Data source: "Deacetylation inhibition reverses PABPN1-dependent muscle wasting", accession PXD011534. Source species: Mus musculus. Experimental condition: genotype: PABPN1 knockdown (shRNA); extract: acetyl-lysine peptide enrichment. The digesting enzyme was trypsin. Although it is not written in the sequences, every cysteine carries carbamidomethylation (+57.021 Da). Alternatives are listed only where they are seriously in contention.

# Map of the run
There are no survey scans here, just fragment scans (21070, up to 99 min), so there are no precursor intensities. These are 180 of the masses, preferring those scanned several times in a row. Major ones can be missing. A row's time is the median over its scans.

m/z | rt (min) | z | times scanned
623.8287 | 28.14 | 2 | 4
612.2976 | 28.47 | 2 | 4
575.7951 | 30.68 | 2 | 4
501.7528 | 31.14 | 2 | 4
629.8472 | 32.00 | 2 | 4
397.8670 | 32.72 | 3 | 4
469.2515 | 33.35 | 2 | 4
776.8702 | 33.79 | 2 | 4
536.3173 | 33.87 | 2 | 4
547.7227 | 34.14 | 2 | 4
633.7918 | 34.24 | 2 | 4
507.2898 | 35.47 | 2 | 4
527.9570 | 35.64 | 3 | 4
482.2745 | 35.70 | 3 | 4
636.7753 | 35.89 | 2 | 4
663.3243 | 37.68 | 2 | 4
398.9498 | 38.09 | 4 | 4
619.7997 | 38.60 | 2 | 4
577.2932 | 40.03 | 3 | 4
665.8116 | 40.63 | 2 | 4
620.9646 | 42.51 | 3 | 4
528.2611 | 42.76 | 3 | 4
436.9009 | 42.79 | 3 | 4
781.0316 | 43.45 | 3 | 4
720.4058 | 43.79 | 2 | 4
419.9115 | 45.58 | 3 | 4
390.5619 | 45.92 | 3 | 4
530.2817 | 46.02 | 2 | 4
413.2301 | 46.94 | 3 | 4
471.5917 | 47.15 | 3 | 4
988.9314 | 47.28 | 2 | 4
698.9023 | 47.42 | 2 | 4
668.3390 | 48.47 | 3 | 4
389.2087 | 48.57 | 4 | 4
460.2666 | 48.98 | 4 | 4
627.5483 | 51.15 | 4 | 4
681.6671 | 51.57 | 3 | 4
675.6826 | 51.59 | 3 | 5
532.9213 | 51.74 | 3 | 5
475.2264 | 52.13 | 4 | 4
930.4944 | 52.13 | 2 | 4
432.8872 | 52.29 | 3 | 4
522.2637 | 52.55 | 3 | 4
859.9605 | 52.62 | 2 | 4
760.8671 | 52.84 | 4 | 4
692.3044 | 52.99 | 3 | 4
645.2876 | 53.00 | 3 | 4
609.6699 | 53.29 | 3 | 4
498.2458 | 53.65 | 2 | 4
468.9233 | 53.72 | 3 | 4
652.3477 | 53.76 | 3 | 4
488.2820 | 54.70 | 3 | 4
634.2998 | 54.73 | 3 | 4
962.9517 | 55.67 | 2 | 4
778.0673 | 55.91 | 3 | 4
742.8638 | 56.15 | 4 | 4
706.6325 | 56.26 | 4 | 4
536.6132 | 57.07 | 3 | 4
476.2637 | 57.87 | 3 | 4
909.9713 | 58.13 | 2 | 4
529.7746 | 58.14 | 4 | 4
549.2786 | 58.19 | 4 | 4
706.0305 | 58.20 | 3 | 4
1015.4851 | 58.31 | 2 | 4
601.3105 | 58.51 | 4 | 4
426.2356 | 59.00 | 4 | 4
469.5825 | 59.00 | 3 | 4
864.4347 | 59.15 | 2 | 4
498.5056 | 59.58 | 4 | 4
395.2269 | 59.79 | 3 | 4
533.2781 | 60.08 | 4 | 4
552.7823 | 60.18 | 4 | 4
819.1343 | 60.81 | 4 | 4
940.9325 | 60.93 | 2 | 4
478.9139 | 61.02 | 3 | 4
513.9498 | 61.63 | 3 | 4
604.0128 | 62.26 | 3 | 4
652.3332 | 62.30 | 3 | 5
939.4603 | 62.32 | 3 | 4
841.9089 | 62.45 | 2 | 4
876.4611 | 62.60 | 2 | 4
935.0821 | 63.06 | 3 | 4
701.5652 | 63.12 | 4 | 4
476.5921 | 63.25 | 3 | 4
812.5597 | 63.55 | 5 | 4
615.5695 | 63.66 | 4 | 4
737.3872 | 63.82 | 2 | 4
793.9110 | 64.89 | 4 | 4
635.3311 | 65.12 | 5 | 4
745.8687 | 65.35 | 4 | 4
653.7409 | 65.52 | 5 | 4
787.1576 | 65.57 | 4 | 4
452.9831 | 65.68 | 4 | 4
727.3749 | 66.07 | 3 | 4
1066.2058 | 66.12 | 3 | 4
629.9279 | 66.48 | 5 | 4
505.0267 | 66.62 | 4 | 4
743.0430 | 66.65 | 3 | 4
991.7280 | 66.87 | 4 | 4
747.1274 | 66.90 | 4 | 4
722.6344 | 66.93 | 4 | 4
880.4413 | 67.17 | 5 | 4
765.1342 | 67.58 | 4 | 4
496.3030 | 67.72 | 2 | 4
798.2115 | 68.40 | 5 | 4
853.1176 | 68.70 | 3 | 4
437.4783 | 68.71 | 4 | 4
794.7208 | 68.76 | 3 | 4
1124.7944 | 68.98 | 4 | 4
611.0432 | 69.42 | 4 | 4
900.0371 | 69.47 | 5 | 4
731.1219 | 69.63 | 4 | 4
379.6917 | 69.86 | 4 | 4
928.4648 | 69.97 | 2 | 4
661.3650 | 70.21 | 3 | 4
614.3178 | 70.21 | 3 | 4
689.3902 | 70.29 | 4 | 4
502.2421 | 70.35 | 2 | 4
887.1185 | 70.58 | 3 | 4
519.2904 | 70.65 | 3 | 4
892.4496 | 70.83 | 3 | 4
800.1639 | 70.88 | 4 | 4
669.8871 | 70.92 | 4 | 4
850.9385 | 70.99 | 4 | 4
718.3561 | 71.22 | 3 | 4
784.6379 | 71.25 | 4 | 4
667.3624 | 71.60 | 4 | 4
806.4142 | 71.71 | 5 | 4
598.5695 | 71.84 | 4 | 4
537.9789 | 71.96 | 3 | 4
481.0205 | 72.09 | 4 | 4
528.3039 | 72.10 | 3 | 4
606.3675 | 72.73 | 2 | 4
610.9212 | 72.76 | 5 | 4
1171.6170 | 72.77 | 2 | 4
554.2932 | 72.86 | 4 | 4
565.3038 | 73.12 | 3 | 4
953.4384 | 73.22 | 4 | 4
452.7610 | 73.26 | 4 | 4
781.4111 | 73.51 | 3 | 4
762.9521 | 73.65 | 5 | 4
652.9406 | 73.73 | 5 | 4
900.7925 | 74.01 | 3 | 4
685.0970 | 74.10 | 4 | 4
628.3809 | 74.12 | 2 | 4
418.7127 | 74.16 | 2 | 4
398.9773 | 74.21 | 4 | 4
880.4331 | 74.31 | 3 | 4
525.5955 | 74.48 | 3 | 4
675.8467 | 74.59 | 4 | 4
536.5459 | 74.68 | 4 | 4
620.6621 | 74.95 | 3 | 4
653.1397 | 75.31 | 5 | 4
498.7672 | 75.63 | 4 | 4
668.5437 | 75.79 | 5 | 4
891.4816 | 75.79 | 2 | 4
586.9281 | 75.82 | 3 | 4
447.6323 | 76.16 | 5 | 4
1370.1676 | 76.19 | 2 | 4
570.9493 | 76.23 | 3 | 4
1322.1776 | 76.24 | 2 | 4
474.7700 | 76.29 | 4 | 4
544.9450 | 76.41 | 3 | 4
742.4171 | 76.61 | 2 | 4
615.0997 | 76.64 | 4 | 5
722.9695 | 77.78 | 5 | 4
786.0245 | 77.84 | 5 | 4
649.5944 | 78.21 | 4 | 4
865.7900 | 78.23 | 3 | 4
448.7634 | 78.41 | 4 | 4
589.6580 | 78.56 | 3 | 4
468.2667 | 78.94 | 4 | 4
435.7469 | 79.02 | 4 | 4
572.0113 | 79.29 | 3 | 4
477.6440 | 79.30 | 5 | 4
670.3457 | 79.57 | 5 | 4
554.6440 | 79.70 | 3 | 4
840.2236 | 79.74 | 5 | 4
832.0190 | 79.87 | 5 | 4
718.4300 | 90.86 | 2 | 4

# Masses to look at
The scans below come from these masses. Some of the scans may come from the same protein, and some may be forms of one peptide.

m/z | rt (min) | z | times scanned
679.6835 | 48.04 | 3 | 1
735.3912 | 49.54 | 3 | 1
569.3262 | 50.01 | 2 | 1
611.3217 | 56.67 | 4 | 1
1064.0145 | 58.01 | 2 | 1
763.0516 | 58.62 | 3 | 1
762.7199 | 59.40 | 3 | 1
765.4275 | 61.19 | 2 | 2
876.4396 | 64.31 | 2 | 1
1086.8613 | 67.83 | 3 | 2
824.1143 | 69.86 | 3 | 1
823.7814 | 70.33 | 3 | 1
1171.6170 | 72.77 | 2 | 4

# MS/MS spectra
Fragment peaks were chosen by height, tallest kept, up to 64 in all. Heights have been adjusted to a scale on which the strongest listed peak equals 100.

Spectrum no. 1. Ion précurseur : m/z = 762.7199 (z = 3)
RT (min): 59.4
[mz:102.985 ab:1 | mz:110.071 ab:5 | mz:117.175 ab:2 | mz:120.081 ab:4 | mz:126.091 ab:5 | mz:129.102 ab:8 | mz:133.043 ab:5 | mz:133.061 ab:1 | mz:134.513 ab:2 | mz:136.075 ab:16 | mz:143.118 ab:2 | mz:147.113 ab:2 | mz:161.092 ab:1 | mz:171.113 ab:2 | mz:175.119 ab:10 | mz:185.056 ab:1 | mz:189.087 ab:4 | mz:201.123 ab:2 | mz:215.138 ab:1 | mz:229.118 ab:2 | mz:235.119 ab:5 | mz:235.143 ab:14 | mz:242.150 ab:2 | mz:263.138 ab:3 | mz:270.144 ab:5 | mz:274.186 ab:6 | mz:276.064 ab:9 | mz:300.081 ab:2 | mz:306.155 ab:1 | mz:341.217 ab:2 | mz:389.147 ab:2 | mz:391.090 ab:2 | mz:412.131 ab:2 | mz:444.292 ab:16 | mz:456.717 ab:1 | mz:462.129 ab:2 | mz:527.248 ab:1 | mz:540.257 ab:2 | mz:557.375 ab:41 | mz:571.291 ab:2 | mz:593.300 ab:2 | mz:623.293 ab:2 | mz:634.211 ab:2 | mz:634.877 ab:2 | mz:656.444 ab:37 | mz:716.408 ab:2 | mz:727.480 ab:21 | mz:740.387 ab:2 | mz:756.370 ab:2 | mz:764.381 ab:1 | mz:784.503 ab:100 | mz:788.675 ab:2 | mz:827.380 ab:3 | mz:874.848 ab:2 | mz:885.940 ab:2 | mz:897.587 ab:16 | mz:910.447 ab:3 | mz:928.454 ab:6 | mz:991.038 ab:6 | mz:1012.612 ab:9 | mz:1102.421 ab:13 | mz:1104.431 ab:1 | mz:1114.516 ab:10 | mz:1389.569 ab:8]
Peak labels: y1 (175.119) | y2 (274.186) | y3 (444.292) | y4 (557.375) | y5 (656.444) | y6 (727.480) | y7 (784.503) | y8 (897.587) | y9 (1012.612) | b2 (189.087) | b6 (593.300) | b7 (756.370) | b9 (928.454) | b11 (1114.516) | b13 (1389.569) | b3-H2O (270.144) | b9-H2O (910.447) | a2 (161.092) | internal-LG (171.113) | internal-TV (201.123) | internal-DL (229.118) | internal-PH (235.119) | internal-LGA (242.150) | internal-DC (276.064) | internal-PHA (306.155) | internal-LGAV (341.217) | internal-CDL (389.147) | internal-DCD (391.090) | internal-ADCD (462.129) | internal-PHAYA (540.257) | H immonium (110.071) | K(ac)-NH3 immonium (126.091) | C(cam) immonium (133.043) | Y immonium (136.075) | K(ac) immonium (143.118)
Possible peptides:
  STVPHAYATADCDLGAVLK[Acetyl]VR: 99%

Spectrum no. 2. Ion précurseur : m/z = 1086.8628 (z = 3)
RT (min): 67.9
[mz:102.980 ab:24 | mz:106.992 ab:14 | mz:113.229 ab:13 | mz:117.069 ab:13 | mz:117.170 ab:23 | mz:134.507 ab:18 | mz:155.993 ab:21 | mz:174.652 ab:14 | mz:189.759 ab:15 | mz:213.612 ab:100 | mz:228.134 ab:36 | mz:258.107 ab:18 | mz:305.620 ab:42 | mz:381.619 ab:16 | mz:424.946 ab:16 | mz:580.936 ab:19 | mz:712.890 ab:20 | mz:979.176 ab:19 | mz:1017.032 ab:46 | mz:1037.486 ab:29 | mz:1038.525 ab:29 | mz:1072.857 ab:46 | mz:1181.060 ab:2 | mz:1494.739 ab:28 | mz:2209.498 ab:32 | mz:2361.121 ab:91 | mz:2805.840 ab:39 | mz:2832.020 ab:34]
Peak labels: y8 (1037.486) | y12 (1494.739) | y19 (2361.121) | y19(2+) (1181.060) | b2 (228.134)
Possible peptides:
  VQEQELK[Acetyl]YEFEQGLSEKLSEQELEFR selected as M+1: 60%
  something unlisted: 40%

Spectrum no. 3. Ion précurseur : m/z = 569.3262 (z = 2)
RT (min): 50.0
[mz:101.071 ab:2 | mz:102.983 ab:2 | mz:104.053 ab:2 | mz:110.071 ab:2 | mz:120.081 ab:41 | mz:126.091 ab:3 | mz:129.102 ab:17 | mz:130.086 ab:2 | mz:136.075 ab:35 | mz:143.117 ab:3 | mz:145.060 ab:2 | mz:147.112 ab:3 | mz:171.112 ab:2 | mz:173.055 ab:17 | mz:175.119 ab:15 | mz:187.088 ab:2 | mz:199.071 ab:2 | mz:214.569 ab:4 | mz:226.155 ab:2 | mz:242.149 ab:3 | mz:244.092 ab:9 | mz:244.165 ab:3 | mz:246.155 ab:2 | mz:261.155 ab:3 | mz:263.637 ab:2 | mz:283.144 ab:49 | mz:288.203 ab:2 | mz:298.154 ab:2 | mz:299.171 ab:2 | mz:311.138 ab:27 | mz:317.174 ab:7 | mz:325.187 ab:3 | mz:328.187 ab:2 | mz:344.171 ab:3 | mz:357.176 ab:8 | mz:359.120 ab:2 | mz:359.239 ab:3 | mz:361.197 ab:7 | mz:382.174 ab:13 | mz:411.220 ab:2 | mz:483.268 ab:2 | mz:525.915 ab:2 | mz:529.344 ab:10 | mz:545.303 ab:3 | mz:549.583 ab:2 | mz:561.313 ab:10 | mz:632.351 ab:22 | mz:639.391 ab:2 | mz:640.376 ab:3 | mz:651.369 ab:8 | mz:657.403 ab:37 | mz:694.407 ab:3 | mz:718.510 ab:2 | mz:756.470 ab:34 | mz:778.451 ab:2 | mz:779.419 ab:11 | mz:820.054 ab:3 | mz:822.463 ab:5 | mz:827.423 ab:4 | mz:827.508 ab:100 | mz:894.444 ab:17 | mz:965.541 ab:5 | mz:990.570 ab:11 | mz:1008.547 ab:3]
Peak labels: y1 (175.119) | y2 (246.155) | y3 (359.239) | y4 (529.344) | y5 (657.403) | y6 (756.470) | y7 (827.508) | y8 (990.570) | b2 (311.138) | b3 (382.174) | y5-NH3 (640.376) | a2 (283.144) | internal-AV (171.112) | internal-QK[Acetyl] (299.171) | Q immonium (101.071) | F immonium (120.081) | K(ac)-NH3 immonium (126.091) | Y immonium (136.075) | K(ac) immonium (143.117)
Possible peptides:
  FYAVQK[Acetyl]LAR: 90%

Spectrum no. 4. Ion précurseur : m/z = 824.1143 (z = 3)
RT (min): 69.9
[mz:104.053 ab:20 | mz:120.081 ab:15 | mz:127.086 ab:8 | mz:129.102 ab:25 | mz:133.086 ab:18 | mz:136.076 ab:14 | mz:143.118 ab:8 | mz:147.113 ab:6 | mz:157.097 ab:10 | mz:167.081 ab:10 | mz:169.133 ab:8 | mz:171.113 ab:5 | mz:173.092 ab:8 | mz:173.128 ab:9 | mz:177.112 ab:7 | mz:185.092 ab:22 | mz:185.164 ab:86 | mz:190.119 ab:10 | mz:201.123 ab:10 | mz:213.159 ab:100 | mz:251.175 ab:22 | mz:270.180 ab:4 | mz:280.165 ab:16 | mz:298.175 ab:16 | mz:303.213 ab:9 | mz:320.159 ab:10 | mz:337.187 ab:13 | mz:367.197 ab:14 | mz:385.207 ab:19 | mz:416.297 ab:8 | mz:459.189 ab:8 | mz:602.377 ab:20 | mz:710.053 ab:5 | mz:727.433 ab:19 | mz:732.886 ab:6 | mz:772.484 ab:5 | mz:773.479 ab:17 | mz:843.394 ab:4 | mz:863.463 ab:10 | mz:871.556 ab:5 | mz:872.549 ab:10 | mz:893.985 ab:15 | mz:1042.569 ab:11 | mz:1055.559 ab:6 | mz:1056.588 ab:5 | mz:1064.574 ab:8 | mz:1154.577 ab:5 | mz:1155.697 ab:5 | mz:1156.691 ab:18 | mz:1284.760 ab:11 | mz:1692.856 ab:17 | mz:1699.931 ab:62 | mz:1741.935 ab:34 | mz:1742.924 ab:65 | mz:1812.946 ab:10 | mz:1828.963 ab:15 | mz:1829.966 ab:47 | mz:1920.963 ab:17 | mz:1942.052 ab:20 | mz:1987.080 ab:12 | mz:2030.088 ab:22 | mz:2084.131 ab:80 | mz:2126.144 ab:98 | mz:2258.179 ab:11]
Peak labels: y1 (147.113) | y2 (303.213) | y3 (416.297) | y4 (602.377) | y5 (773.479) | y6 (872.549) | y9 (1156.691) | y10 (1284.760) | y14 (1742.924) | y15 (1829.966) | y17 (2030.088) | y19 (2258.179) | b2 (213.159) | y1-H2O (129.102) | y14-NH3(2+) (863.463) | y15-NH3 (1812.946) | y18-NH3(2+) (1055.559) | a2 (185.164) | internal-PSL-H2O (280.165) | internal-PSL (298.175) | internal-PSLS (385.207) | internal-PTME (459.189) | M immonium (104.053)
Possible peptides:
  VLMPSLSPTMEQGNIVK[Carbamyl]WLRK: 90%

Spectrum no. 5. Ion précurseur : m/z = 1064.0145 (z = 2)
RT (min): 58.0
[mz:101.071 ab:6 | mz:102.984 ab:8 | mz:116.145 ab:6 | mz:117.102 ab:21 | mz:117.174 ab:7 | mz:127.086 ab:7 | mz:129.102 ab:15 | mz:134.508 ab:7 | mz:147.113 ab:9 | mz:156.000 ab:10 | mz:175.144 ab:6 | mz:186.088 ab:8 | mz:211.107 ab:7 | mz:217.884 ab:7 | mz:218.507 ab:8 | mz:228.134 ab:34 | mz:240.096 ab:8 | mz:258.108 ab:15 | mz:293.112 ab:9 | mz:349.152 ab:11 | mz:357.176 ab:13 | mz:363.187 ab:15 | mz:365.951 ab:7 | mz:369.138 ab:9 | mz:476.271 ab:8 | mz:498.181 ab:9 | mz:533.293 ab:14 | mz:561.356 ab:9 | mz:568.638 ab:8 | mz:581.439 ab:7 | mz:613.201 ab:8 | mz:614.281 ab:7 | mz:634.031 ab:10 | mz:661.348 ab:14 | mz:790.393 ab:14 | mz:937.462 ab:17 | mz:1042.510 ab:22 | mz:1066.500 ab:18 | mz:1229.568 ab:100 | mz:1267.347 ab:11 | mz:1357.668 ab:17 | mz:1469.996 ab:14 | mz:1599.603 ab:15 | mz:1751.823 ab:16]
Peak labels: y1 (147.113) | y3 (363.187) | y4 (476.271) | y5 (533.293) | y6 (661.348) | y7 (790.393) | y8 (937.462) | y9 (1066.500) | y10 (1229.568) | b2 (228.134) | b3 (357.176) | b5 (614.281) | y1-H2O (129.102) | b2-NH3 (211.107) | b8-H2O (1042.510) | internal-QG (186.088) | internal-QE-H2O (240.096) | internal-QE (258.108) | internal-YE (293.112) | Q immonium (101.071)
Possible peptides:
  VQEQELK[Acetyl]YEFEQGLSEK selected as M+1: 99%

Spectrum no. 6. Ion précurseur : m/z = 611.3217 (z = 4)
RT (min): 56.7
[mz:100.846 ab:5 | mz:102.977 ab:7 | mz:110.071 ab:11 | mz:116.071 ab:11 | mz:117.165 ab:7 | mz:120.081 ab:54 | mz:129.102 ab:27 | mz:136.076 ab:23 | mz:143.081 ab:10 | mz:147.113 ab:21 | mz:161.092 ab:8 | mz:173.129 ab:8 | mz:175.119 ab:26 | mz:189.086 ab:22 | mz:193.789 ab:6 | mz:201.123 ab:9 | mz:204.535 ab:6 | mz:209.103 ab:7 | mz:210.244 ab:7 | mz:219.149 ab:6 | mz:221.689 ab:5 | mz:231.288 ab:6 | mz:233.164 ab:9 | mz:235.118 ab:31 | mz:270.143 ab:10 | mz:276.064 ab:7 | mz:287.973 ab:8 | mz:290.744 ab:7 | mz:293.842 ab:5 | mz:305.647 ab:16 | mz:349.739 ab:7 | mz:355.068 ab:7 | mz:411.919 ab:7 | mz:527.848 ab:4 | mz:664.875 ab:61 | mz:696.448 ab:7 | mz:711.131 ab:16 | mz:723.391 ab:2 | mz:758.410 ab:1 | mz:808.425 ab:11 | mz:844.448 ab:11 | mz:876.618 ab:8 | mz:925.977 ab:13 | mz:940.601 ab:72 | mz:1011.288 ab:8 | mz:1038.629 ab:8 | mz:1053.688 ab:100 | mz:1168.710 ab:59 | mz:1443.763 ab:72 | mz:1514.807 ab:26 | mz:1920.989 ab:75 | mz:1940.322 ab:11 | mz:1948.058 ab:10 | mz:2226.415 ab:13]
Against scan 1, this peptide measures about 156.12 Da heavier. Recurring here: scan 1's b2 and y1. Moved by the same mass: that scan's y7 to 940.601 (y8 here), y8 to 1053.688 (y9 here), y9 to 1168.710 (y10 here).
Peak labels: y1 (175.119) | y8 (940.601) | y9 (1053.688) | y10 (1168.710) | y11(2+) (664.875) | y12 (1443.763) | y13 (1514.807) | y14(2+) (808.425) | y17 (1920.989) | b2 (189.086) | y5-NH3 (696.448) | b3-H2O (270.143) | a2 (161.092) | internal-TV-CO (173.129) | internal-TV (201.123) | internal-HA (209.103) | internal-PH (235.118) | internal-DC (276.064) | H immonium (110.071) | Y immonium (136.076)
Possible peptides:
  STVPHAYATADCDLGAVLK[Acetyl]VRR: 90%

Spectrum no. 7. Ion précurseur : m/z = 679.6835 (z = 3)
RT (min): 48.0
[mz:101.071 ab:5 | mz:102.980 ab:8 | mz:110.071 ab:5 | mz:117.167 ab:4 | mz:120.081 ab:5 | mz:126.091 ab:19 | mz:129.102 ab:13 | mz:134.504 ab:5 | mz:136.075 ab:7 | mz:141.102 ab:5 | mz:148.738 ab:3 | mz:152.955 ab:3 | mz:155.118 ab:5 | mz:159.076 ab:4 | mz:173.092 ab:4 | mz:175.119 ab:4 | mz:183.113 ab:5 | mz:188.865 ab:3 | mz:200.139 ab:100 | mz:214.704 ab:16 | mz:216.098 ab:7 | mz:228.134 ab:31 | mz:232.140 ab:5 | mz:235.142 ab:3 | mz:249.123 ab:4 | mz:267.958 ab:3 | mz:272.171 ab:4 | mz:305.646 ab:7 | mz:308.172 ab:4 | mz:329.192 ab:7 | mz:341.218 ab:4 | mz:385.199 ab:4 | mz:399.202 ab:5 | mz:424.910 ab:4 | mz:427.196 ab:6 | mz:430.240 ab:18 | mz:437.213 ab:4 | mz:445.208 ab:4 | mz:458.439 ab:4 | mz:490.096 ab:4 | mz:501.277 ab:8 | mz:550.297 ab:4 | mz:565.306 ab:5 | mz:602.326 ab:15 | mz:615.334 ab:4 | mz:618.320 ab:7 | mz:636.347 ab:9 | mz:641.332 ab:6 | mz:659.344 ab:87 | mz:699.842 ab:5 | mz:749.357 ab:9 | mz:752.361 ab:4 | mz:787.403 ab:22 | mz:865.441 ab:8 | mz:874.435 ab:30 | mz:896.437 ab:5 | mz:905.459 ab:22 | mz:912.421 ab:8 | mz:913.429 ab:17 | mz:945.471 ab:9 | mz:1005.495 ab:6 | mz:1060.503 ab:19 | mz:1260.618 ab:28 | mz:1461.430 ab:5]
Peak labels: y1 (175.119) | y2 (272.171) | y3 (329.192) | y4 (430.240) | y5 (501.277) | y6 (602.326) | y7 (659.344) | y8 (787.403) | y9 (874.435) | y10 (945.471) | y11 (1060.503) | y13 (1260.618) | y17(2+) (905.459) | b2 (228.134) | b3 (341.218) | y7-H2O (641.332) | y8-H2O(2+) (385.199) | a2 (200.139) | internal-AS (159.076) | internal-TA (173.092) | internal-SQ (216.098) | internal-K[Acetyl]H (308.172) | internal-EK[Acetyl]H (437.213) | internal-LEK[Acetyl]H (550.297) | Q immonium (101.071) | H immonium (110.071) | K(ac)-NH3 immonium (126.091)
Possible peptides:
  NILEK[Acetyl]HSLDASQGTATGPR: 99%

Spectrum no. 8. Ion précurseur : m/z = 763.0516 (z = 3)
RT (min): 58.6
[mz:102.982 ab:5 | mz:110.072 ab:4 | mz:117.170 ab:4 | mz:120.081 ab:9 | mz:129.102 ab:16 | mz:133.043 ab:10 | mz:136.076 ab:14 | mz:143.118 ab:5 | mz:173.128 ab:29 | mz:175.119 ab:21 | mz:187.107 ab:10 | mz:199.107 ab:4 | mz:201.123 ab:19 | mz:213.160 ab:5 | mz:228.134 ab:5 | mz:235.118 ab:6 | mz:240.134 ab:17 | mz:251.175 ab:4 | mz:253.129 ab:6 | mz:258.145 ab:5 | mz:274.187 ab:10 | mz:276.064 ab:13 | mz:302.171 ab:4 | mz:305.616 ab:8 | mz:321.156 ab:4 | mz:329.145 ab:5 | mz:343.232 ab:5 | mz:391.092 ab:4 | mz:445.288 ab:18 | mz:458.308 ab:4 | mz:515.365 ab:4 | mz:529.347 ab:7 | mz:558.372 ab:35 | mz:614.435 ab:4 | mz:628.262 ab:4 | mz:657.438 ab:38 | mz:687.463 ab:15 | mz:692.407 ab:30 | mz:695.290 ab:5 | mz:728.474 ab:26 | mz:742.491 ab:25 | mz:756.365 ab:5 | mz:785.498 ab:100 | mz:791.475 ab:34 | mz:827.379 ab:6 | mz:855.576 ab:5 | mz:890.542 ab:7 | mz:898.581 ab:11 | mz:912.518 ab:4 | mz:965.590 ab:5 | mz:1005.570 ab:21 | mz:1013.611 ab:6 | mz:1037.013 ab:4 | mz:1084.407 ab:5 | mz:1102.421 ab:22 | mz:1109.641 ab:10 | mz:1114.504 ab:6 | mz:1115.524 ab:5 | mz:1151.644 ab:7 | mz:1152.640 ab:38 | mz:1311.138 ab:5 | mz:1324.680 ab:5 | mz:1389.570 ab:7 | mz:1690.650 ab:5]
Against scan 1, the neutral mass is about 1.00 Da heavier. Shared peaks include scan 1's b7, b11, b13, y1 and y2. Shifted by that mass: that scan's y3 to 445.288, y4 to 558.372, y5 to 657.438, y6 to 728.474, y7 to 785.498.
Peak labels: y1 (175.119) | y2 (274.187) | y3 (445.288) | y4 (558.372) | y5 (657.438) | y6 (728.474) | y7 (785.498) | y8 (898.581) | y9 (1013.611) | b7 (756.365) | b11 (1114.504) | b13 (1389.570) | b13(2+) (695.290) | internal-GAV (228.134) | internal-DCD (391.092) | H immonium (110.072) | C(cam) immonium (133.043) | Y immonium (136.076)
Possible peptides:
  STVPHAYATADCDLGAVLK[Carbamyl]VR: 90%

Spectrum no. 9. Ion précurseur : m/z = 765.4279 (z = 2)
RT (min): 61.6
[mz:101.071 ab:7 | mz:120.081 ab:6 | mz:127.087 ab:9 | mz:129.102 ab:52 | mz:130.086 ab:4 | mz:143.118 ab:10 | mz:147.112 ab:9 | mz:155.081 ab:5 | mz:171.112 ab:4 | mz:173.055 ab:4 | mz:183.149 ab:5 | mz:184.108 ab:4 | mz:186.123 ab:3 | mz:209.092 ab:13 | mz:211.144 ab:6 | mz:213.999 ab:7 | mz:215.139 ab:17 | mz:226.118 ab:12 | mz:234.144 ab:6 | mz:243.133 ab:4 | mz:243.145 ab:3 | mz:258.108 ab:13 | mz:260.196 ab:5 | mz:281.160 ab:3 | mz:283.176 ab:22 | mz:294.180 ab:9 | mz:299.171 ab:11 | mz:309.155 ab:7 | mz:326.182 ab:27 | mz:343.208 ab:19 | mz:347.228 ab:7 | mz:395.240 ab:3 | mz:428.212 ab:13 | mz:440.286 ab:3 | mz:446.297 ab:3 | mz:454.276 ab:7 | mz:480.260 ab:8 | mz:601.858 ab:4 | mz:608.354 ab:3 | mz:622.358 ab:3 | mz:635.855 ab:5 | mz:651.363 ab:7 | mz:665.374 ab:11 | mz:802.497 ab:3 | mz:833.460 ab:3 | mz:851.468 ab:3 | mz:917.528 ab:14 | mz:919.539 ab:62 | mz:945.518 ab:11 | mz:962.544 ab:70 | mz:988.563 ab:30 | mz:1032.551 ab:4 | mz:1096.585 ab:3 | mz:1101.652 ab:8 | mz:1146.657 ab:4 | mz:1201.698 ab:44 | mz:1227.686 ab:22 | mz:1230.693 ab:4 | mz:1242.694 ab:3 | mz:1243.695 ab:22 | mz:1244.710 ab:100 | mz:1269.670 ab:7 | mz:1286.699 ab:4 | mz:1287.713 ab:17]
Peak labels: y1 (147.112) | y2 (234.144) | y3 (347.228) | y4 (446.297) | y7 (802.497) | y8 (917.528) | y9 (988.563) | y10 (1101.652) | y11 (1230.693) | b2 (171.112) | b3 (299.171) | b4 (428.212) | y1-H2O (129.102) | y1-NH3 (130.086) | b3-H2O (281.160) | a2 (143.118) | Q immonium (101.071)
Possible peptides:
  GIQEIADSVK[Acetyl]VLSK selected as M+1: 99%

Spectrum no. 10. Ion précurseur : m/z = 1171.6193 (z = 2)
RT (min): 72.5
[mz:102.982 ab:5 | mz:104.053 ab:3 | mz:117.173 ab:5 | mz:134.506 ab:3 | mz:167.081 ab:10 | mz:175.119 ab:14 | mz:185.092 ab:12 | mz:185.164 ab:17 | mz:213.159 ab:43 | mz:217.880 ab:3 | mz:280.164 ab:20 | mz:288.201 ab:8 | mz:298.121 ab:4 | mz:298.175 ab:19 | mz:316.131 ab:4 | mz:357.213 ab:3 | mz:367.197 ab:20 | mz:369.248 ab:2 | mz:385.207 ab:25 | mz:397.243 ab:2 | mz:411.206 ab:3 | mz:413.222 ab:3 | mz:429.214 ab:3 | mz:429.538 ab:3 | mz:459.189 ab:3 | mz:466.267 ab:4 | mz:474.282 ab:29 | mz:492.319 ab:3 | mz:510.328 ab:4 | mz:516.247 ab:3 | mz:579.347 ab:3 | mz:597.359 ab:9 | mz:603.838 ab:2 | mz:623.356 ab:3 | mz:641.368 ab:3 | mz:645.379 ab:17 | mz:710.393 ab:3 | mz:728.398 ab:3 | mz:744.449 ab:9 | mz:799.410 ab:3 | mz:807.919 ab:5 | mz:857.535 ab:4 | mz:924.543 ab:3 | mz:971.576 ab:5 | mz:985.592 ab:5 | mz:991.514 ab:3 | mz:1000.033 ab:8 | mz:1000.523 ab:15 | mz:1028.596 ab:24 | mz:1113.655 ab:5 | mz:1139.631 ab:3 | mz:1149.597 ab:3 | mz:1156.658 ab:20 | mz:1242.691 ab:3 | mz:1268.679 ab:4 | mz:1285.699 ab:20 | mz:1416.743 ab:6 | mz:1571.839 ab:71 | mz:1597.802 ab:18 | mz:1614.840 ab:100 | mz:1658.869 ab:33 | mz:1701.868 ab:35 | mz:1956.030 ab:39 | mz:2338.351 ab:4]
Compared with scan 4, this peptide measures about 128.10 Da lighter. Shared peaks include that scan's b2. Moved by the same mass: scan 4's y2 to 175.119 (y1 here), y3 to 288.201 (y2 here), y4 to 474.282 (y3 here), y5 to 645.379 (y4 here), y6 to 744.449 (y5 here).
Peak labels: y1 (175.119) | y2 (288.201) | y3 (474.282) | y4 (645.379) | y5 (744.449) | y6 (857.535) | y7 (971.576) | y8 (1028.596) | y9 (1156.658) | y10 (1285.699) | y11 (1416.743) | y13 (1614.840) | y13(2+) (807.919) | y14 (1701.868) | y17(2+) (1000.033) | b2 (213.159) | b6 (641.368) | b7 (728.398) | y9-NH3 (1139.631) | y10-NH3 (1268.679) | y13-NH3 (1597.802) | y13-NH3(2+) (799.410) | y17-NH3(2+) (991.514) | b6-H2O (623.356) | b7-H2O (710.393) | a2 (185.164) | internal-PS-H2O (167.081) | internal-PS (185.092) | internal-PSL-H2O (280.164) | internal-MPS-H2O (298.121) | internal-PSL (298.175) | internal-MPS (316.131) | internal-PSLS (385.207) | internal-LMPS (429.214) | internal-PTME (459.189) | M immonium (104.053)
Possible peptides:
  VLMPSLSPTMEQGNIVK[Carbamyl]WLR: 90%

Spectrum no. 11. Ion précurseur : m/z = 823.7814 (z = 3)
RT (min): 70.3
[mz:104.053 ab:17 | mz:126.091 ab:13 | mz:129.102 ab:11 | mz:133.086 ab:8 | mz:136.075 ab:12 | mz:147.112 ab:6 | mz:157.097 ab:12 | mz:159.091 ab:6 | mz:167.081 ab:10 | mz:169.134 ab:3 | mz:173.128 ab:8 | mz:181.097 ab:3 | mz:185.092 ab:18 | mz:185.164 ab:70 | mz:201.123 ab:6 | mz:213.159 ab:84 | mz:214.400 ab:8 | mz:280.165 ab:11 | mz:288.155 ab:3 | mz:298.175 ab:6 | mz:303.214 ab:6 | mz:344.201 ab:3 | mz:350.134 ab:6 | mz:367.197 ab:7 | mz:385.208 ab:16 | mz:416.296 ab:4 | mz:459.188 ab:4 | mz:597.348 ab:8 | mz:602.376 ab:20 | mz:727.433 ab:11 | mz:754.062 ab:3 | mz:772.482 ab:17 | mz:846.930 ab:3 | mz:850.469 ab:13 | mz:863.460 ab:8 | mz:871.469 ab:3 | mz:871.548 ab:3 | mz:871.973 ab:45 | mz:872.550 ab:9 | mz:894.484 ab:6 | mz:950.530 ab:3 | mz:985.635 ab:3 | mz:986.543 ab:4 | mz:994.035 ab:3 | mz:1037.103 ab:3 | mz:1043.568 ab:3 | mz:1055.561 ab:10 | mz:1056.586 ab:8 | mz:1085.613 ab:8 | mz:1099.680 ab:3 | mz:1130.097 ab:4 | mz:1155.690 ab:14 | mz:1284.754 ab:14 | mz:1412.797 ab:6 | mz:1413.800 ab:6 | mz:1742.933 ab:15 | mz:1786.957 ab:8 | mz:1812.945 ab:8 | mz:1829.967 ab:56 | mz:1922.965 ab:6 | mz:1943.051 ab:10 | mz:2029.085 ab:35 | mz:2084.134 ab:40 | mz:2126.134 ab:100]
Compared with scan 4, this peptide measures about 1.00 Da lighter. Shared peaks include scan 4's b2, y1, y2, y3 and y4. Shifted by that mass: that scan's y5 to 772.482, y6 to 871.548, y9 to 1155.690, y17 to 2029.085.
Peak labels: y1 (147.112) | y2 (303.214) | y3 (416.296) | y4 (602.376) | y5 (772.482) | y6 (871.548) | y9 (1155.690) | y11 (1412.797) | y14(2+) (871.469) | y17 (2029.085) | y18 (2126.134) | b2 (213.159) | b3 (344.201) | y1-H2O (129.102) | a2 (185.164) | internal-PS-CO (157.097) | internal-PS-H2O (167.081) | internal-SL-CO (173.128) | internal-PS (185.092) | internal-SL (201.123) | internal-PSL-H2O (280.165) | internal-SLS (288.155) | internal-PSL (298.175) | internal-PSLS (385.208) | internal-PTME (459.188) | M immonium (104.053) | K(ac)-NH3 immonium (126.091) | W immonium (159.091) | y11 isotope (1413.800)
Possible peptides:
  VLMPSLSPTMEQGNIVK[Acetyl]WLRK: 98%

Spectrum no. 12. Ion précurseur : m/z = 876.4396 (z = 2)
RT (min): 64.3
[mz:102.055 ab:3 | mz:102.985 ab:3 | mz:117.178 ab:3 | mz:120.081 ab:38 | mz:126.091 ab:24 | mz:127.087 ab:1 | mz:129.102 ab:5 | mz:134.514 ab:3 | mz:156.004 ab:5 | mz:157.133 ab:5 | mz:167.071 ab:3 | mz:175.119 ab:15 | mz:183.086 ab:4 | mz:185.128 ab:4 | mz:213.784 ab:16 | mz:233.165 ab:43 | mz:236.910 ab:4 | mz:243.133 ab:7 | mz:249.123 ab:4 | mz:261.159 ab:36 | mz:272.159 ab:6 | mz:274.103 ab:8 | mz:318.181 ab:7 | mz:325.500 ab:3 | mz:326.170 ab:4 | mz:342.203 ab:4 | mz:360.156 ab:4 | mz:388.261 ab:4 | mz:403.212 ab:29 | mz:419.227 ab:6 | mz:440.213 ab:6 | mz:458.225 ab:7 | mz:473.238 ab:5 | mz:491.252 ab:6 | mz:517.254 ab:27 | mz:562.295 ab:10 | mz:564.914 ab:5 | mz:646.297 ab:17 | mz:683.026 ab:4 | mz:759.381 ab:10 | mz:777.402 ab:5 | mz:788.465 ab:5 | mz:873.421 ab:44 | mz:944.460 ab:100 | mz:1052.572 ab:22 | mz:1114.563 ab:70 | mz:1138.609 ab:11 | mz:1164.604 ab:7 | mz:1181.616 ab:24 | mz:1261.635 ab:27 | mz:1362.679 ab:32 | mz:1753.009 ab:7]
Peak labels: y1 (175.119) | y3 (403.212) | y4 (517.254) | y5 (646.297) | y6 (759.381) | y7 (873.421) | y8 (944.460) | y9 (1114.563) | y10 (1261.635) | y11 (1362.679) | b2 (261.159) | b4 (491.252) | b4-H2O (473.238) | a2 (233.165) | internal-LE (243.133) | internal-TF (249.123) | internal-FK[Acetyl] (318.181) | internal-TFK[Acetyl] (419.227) | E immonium (102.055) | F immonium (120.081) | K(ac)-NH3 immonium (126.091)
Possible peptides:
  FLETFK[Acetyl]ANLENPMR: 99%

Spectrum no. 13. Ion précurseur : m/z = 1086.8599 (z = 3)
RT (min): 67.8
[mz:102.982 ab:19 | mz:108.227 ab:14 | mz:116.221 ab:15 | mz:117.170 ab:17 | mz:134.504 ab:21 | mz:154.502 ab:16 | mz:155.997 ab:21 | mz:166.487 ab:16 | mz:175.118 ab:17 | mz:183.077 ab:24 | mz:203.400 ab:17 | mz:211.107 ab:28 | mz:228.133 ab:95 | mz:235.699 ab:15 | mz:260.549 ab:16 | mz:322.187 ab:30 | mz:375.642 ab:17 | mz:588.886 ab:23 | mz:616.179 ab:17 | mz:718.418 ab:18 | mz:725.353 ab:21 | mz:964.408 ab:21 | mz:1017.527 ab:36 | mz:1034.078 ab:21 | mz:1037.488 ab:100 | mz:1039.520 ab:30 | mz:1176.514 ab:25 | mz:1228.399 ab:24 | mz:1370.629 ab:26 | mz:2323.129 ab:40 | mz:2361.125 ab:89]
Peak labels: y1 (175.118) | y2 (322.187) | y8 (1037.488) | y19 (2361.125) | b2 (228.133) | b2-NH3 (211.107)
Possible peptides:
  VQEQELK[Acetyl]YEFEQGLSEKLSEQELEFR selected as M+1: 40%
  VQEQ[Deamidated]ELK[Acetyl]YEFEQGLSEKLSEQELEFR: 10%
  something unlisted: 50%
Deamidation and a 13C precursor both add about 1 Da.

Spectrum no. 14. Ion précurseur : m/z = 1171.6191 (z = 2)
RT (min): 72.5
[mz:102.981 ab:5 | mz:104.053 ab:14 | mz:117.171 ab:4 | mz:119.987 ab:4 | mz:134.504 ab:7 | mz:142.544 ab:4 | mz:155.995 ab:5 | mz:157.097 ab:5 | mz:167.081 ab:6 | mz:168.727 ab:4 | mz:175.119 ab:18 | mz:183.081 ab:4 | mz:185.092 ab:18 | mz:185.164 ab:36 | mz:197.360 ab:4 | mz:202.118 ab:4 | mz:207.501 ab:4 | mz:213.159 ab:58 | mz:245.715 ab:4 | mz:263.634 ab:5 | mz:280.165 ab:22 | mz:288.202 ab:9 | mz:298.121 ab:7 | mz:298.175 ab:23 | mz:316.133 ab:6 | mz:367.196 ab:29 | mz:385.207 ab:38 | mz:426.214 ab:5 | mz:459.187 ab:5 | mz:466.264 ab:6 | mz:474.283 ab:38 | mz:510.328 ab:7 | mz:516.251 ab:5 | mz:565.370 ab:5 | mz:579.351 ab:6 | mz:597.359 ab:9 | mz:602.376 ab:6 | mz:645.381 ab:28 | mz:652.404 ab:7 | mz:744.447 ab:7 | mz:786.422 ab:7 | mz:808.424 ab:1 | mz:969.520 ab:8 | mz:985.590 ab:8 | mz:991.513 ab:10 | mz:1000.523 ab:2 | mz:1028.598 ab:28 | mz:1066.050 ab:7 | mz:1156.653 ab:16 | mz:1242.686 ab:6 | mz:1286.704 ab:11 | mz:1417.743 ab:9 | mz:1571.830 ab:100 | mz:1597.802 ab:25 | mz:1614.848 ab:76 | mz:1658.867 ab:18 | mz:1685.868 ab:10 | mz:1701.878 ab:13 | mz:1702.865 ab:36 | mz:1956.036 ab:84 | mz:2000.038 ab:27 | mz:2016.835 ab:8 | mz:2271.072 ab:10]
Same neutral mass and time as scan 10, whose y2, y3, y4, y5, y8, y9, y13 and y14 recur. So it is probably the same peptide, although on its own this scan gives no match.
Peak labels: none
Possible peptides: not identified

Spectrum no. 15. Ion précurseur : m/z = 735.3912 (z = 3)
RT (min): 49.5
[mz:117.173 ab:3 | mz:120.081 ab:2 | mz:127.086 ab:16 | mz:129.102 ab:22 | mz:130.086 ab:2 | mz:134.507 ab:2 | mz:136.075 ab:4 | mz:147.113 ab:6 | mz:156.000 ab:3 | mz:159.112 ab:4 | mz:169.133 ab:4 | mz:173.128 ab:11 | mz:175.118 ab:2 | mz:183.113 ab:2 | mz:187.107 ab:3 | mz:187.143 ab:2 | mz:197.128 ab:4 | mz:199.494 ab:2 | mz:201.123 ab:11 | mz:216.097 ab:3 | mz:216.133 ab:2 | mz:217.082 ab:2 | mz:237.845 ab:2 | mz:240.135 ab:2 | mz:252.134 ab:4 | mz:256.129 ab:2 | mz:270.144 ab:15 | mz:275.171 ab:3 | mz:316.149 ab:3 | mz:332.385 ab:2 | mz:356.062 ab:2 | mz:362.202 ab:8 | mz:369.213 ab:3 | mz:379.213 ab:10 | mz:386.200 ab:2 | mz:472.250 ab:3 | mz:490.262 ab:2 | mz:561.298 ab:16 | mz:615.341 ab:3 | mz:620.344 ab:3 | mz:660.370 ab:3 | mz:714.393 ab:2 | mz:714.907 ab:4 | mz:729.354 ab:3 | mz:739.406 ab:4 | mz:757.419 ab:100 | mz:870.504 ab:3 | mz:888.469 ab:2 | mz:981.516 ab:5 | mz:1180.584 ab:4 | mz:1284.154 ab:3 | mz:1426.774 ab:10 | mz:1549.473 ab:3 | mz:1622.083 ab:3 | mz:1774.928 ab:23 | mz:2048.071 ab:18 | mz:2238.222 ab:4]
Peak labels: y1 (147.113) | y2 (275.171) | y3 (362.202) | y4 (490.262) | y5 (561.298) | y6 (660.370) | y7 (757.419) | y7(2+) (379.213) | y8 (870.504) | b2 (201.123) | y1-H2O (129.102) | y1-NH3 (130.086) | y4-H2O (472.250) | y7-H2O (739.406) | b2-H2O (183.113) | b3-H2O (270.144) | b4-H2O (369.213) | a2 (173.128) | internal-SV-CO (159.112) | internal-PV-CO (169.133) | internal-SV (187.107) | internal-PV (197.128) | internal-QS (216.097) | internal-SE (217.082) | internal-VSE (316.149) | internal-VAQS (386.200)
Possible peptides:
  ISSVSEVMKDSK[Acetyl]LPVAQSQK selected as M+1: 65%
  ISSVSEVMK[Acetyl]DSKLPVAQSQK selected as M+1: 25%
Same sequence; the site is what is uncertain.

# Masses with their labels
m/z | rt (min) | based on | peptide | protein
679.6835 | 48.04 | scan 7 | NILEK[Acetyl]HSLDASQGTATGPR | Pdhx
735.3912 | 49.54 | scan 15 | ISSVSEVMKDSK[Acetyl]LPVAQSQK selected as M+1 (site uncertain) | Immt
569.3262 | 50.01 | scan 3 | FYAVQK[Acetyl]LAR | Immt
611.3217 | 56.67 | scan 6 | STVPHAYATADCDLGAVLK[Acetyl]VRR | Pdhx
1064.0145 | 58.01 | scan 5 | VQEQELK[Acetyl]YEFEQGLSEK selected as M+1 | Immt
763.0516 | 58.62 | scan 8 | STVPHAYATADCDLGAVLK[Carbamyl]VR | Pdhx
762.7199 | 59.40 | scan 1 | STVPHAYATADCDLGAVLK[Acetyl]VR | Pdhx
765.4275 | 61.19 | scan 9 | GIQEIADSVK[Acetyl]VLSK selected as M+1 | Pdhx
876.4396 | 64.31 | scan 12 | FLETFK[Acetyl]ANLENPMR | Pdhx
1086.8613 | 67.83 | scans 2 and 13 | VQEQELK[Acetyl]YEFEQGLSEKLSEQELEFR selected as M+1 (uncertain) | Immt, if the peptide is right
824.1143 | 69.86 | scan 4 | VLMPSLSPTMEQGNIVK[Carbamyl]WLRK | Pdhx
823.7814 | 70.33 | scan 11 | VLMPSLSPTMEQGNIVK[Acetyl]WLRK | Pdhx
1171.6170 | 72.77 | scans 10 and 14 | VLMPSLSPTMEQGNIVK[Carbamyl]WLR | Pdhx

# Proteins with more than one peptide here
- Scans 1, 4, 6, 7, 8, 9, 10, 11 and 12: 7 peptides of Pyruvate dehydrogenase protein X component, mitochondrial (Pdhx, Q8BKZ9). These scans cover residues 59-79, 190-208, 296-317, 385-398 and 486-499 of its 501 residues.
- Scans 3, 5 and 15: 3 peptides of MICOS complex subunit Mic60 (Immt, Q8CAQ8). These scans cover residues 111-130, 499-515 and 634-642 of its 757 residues. Scans 2 and 13 may belong here too.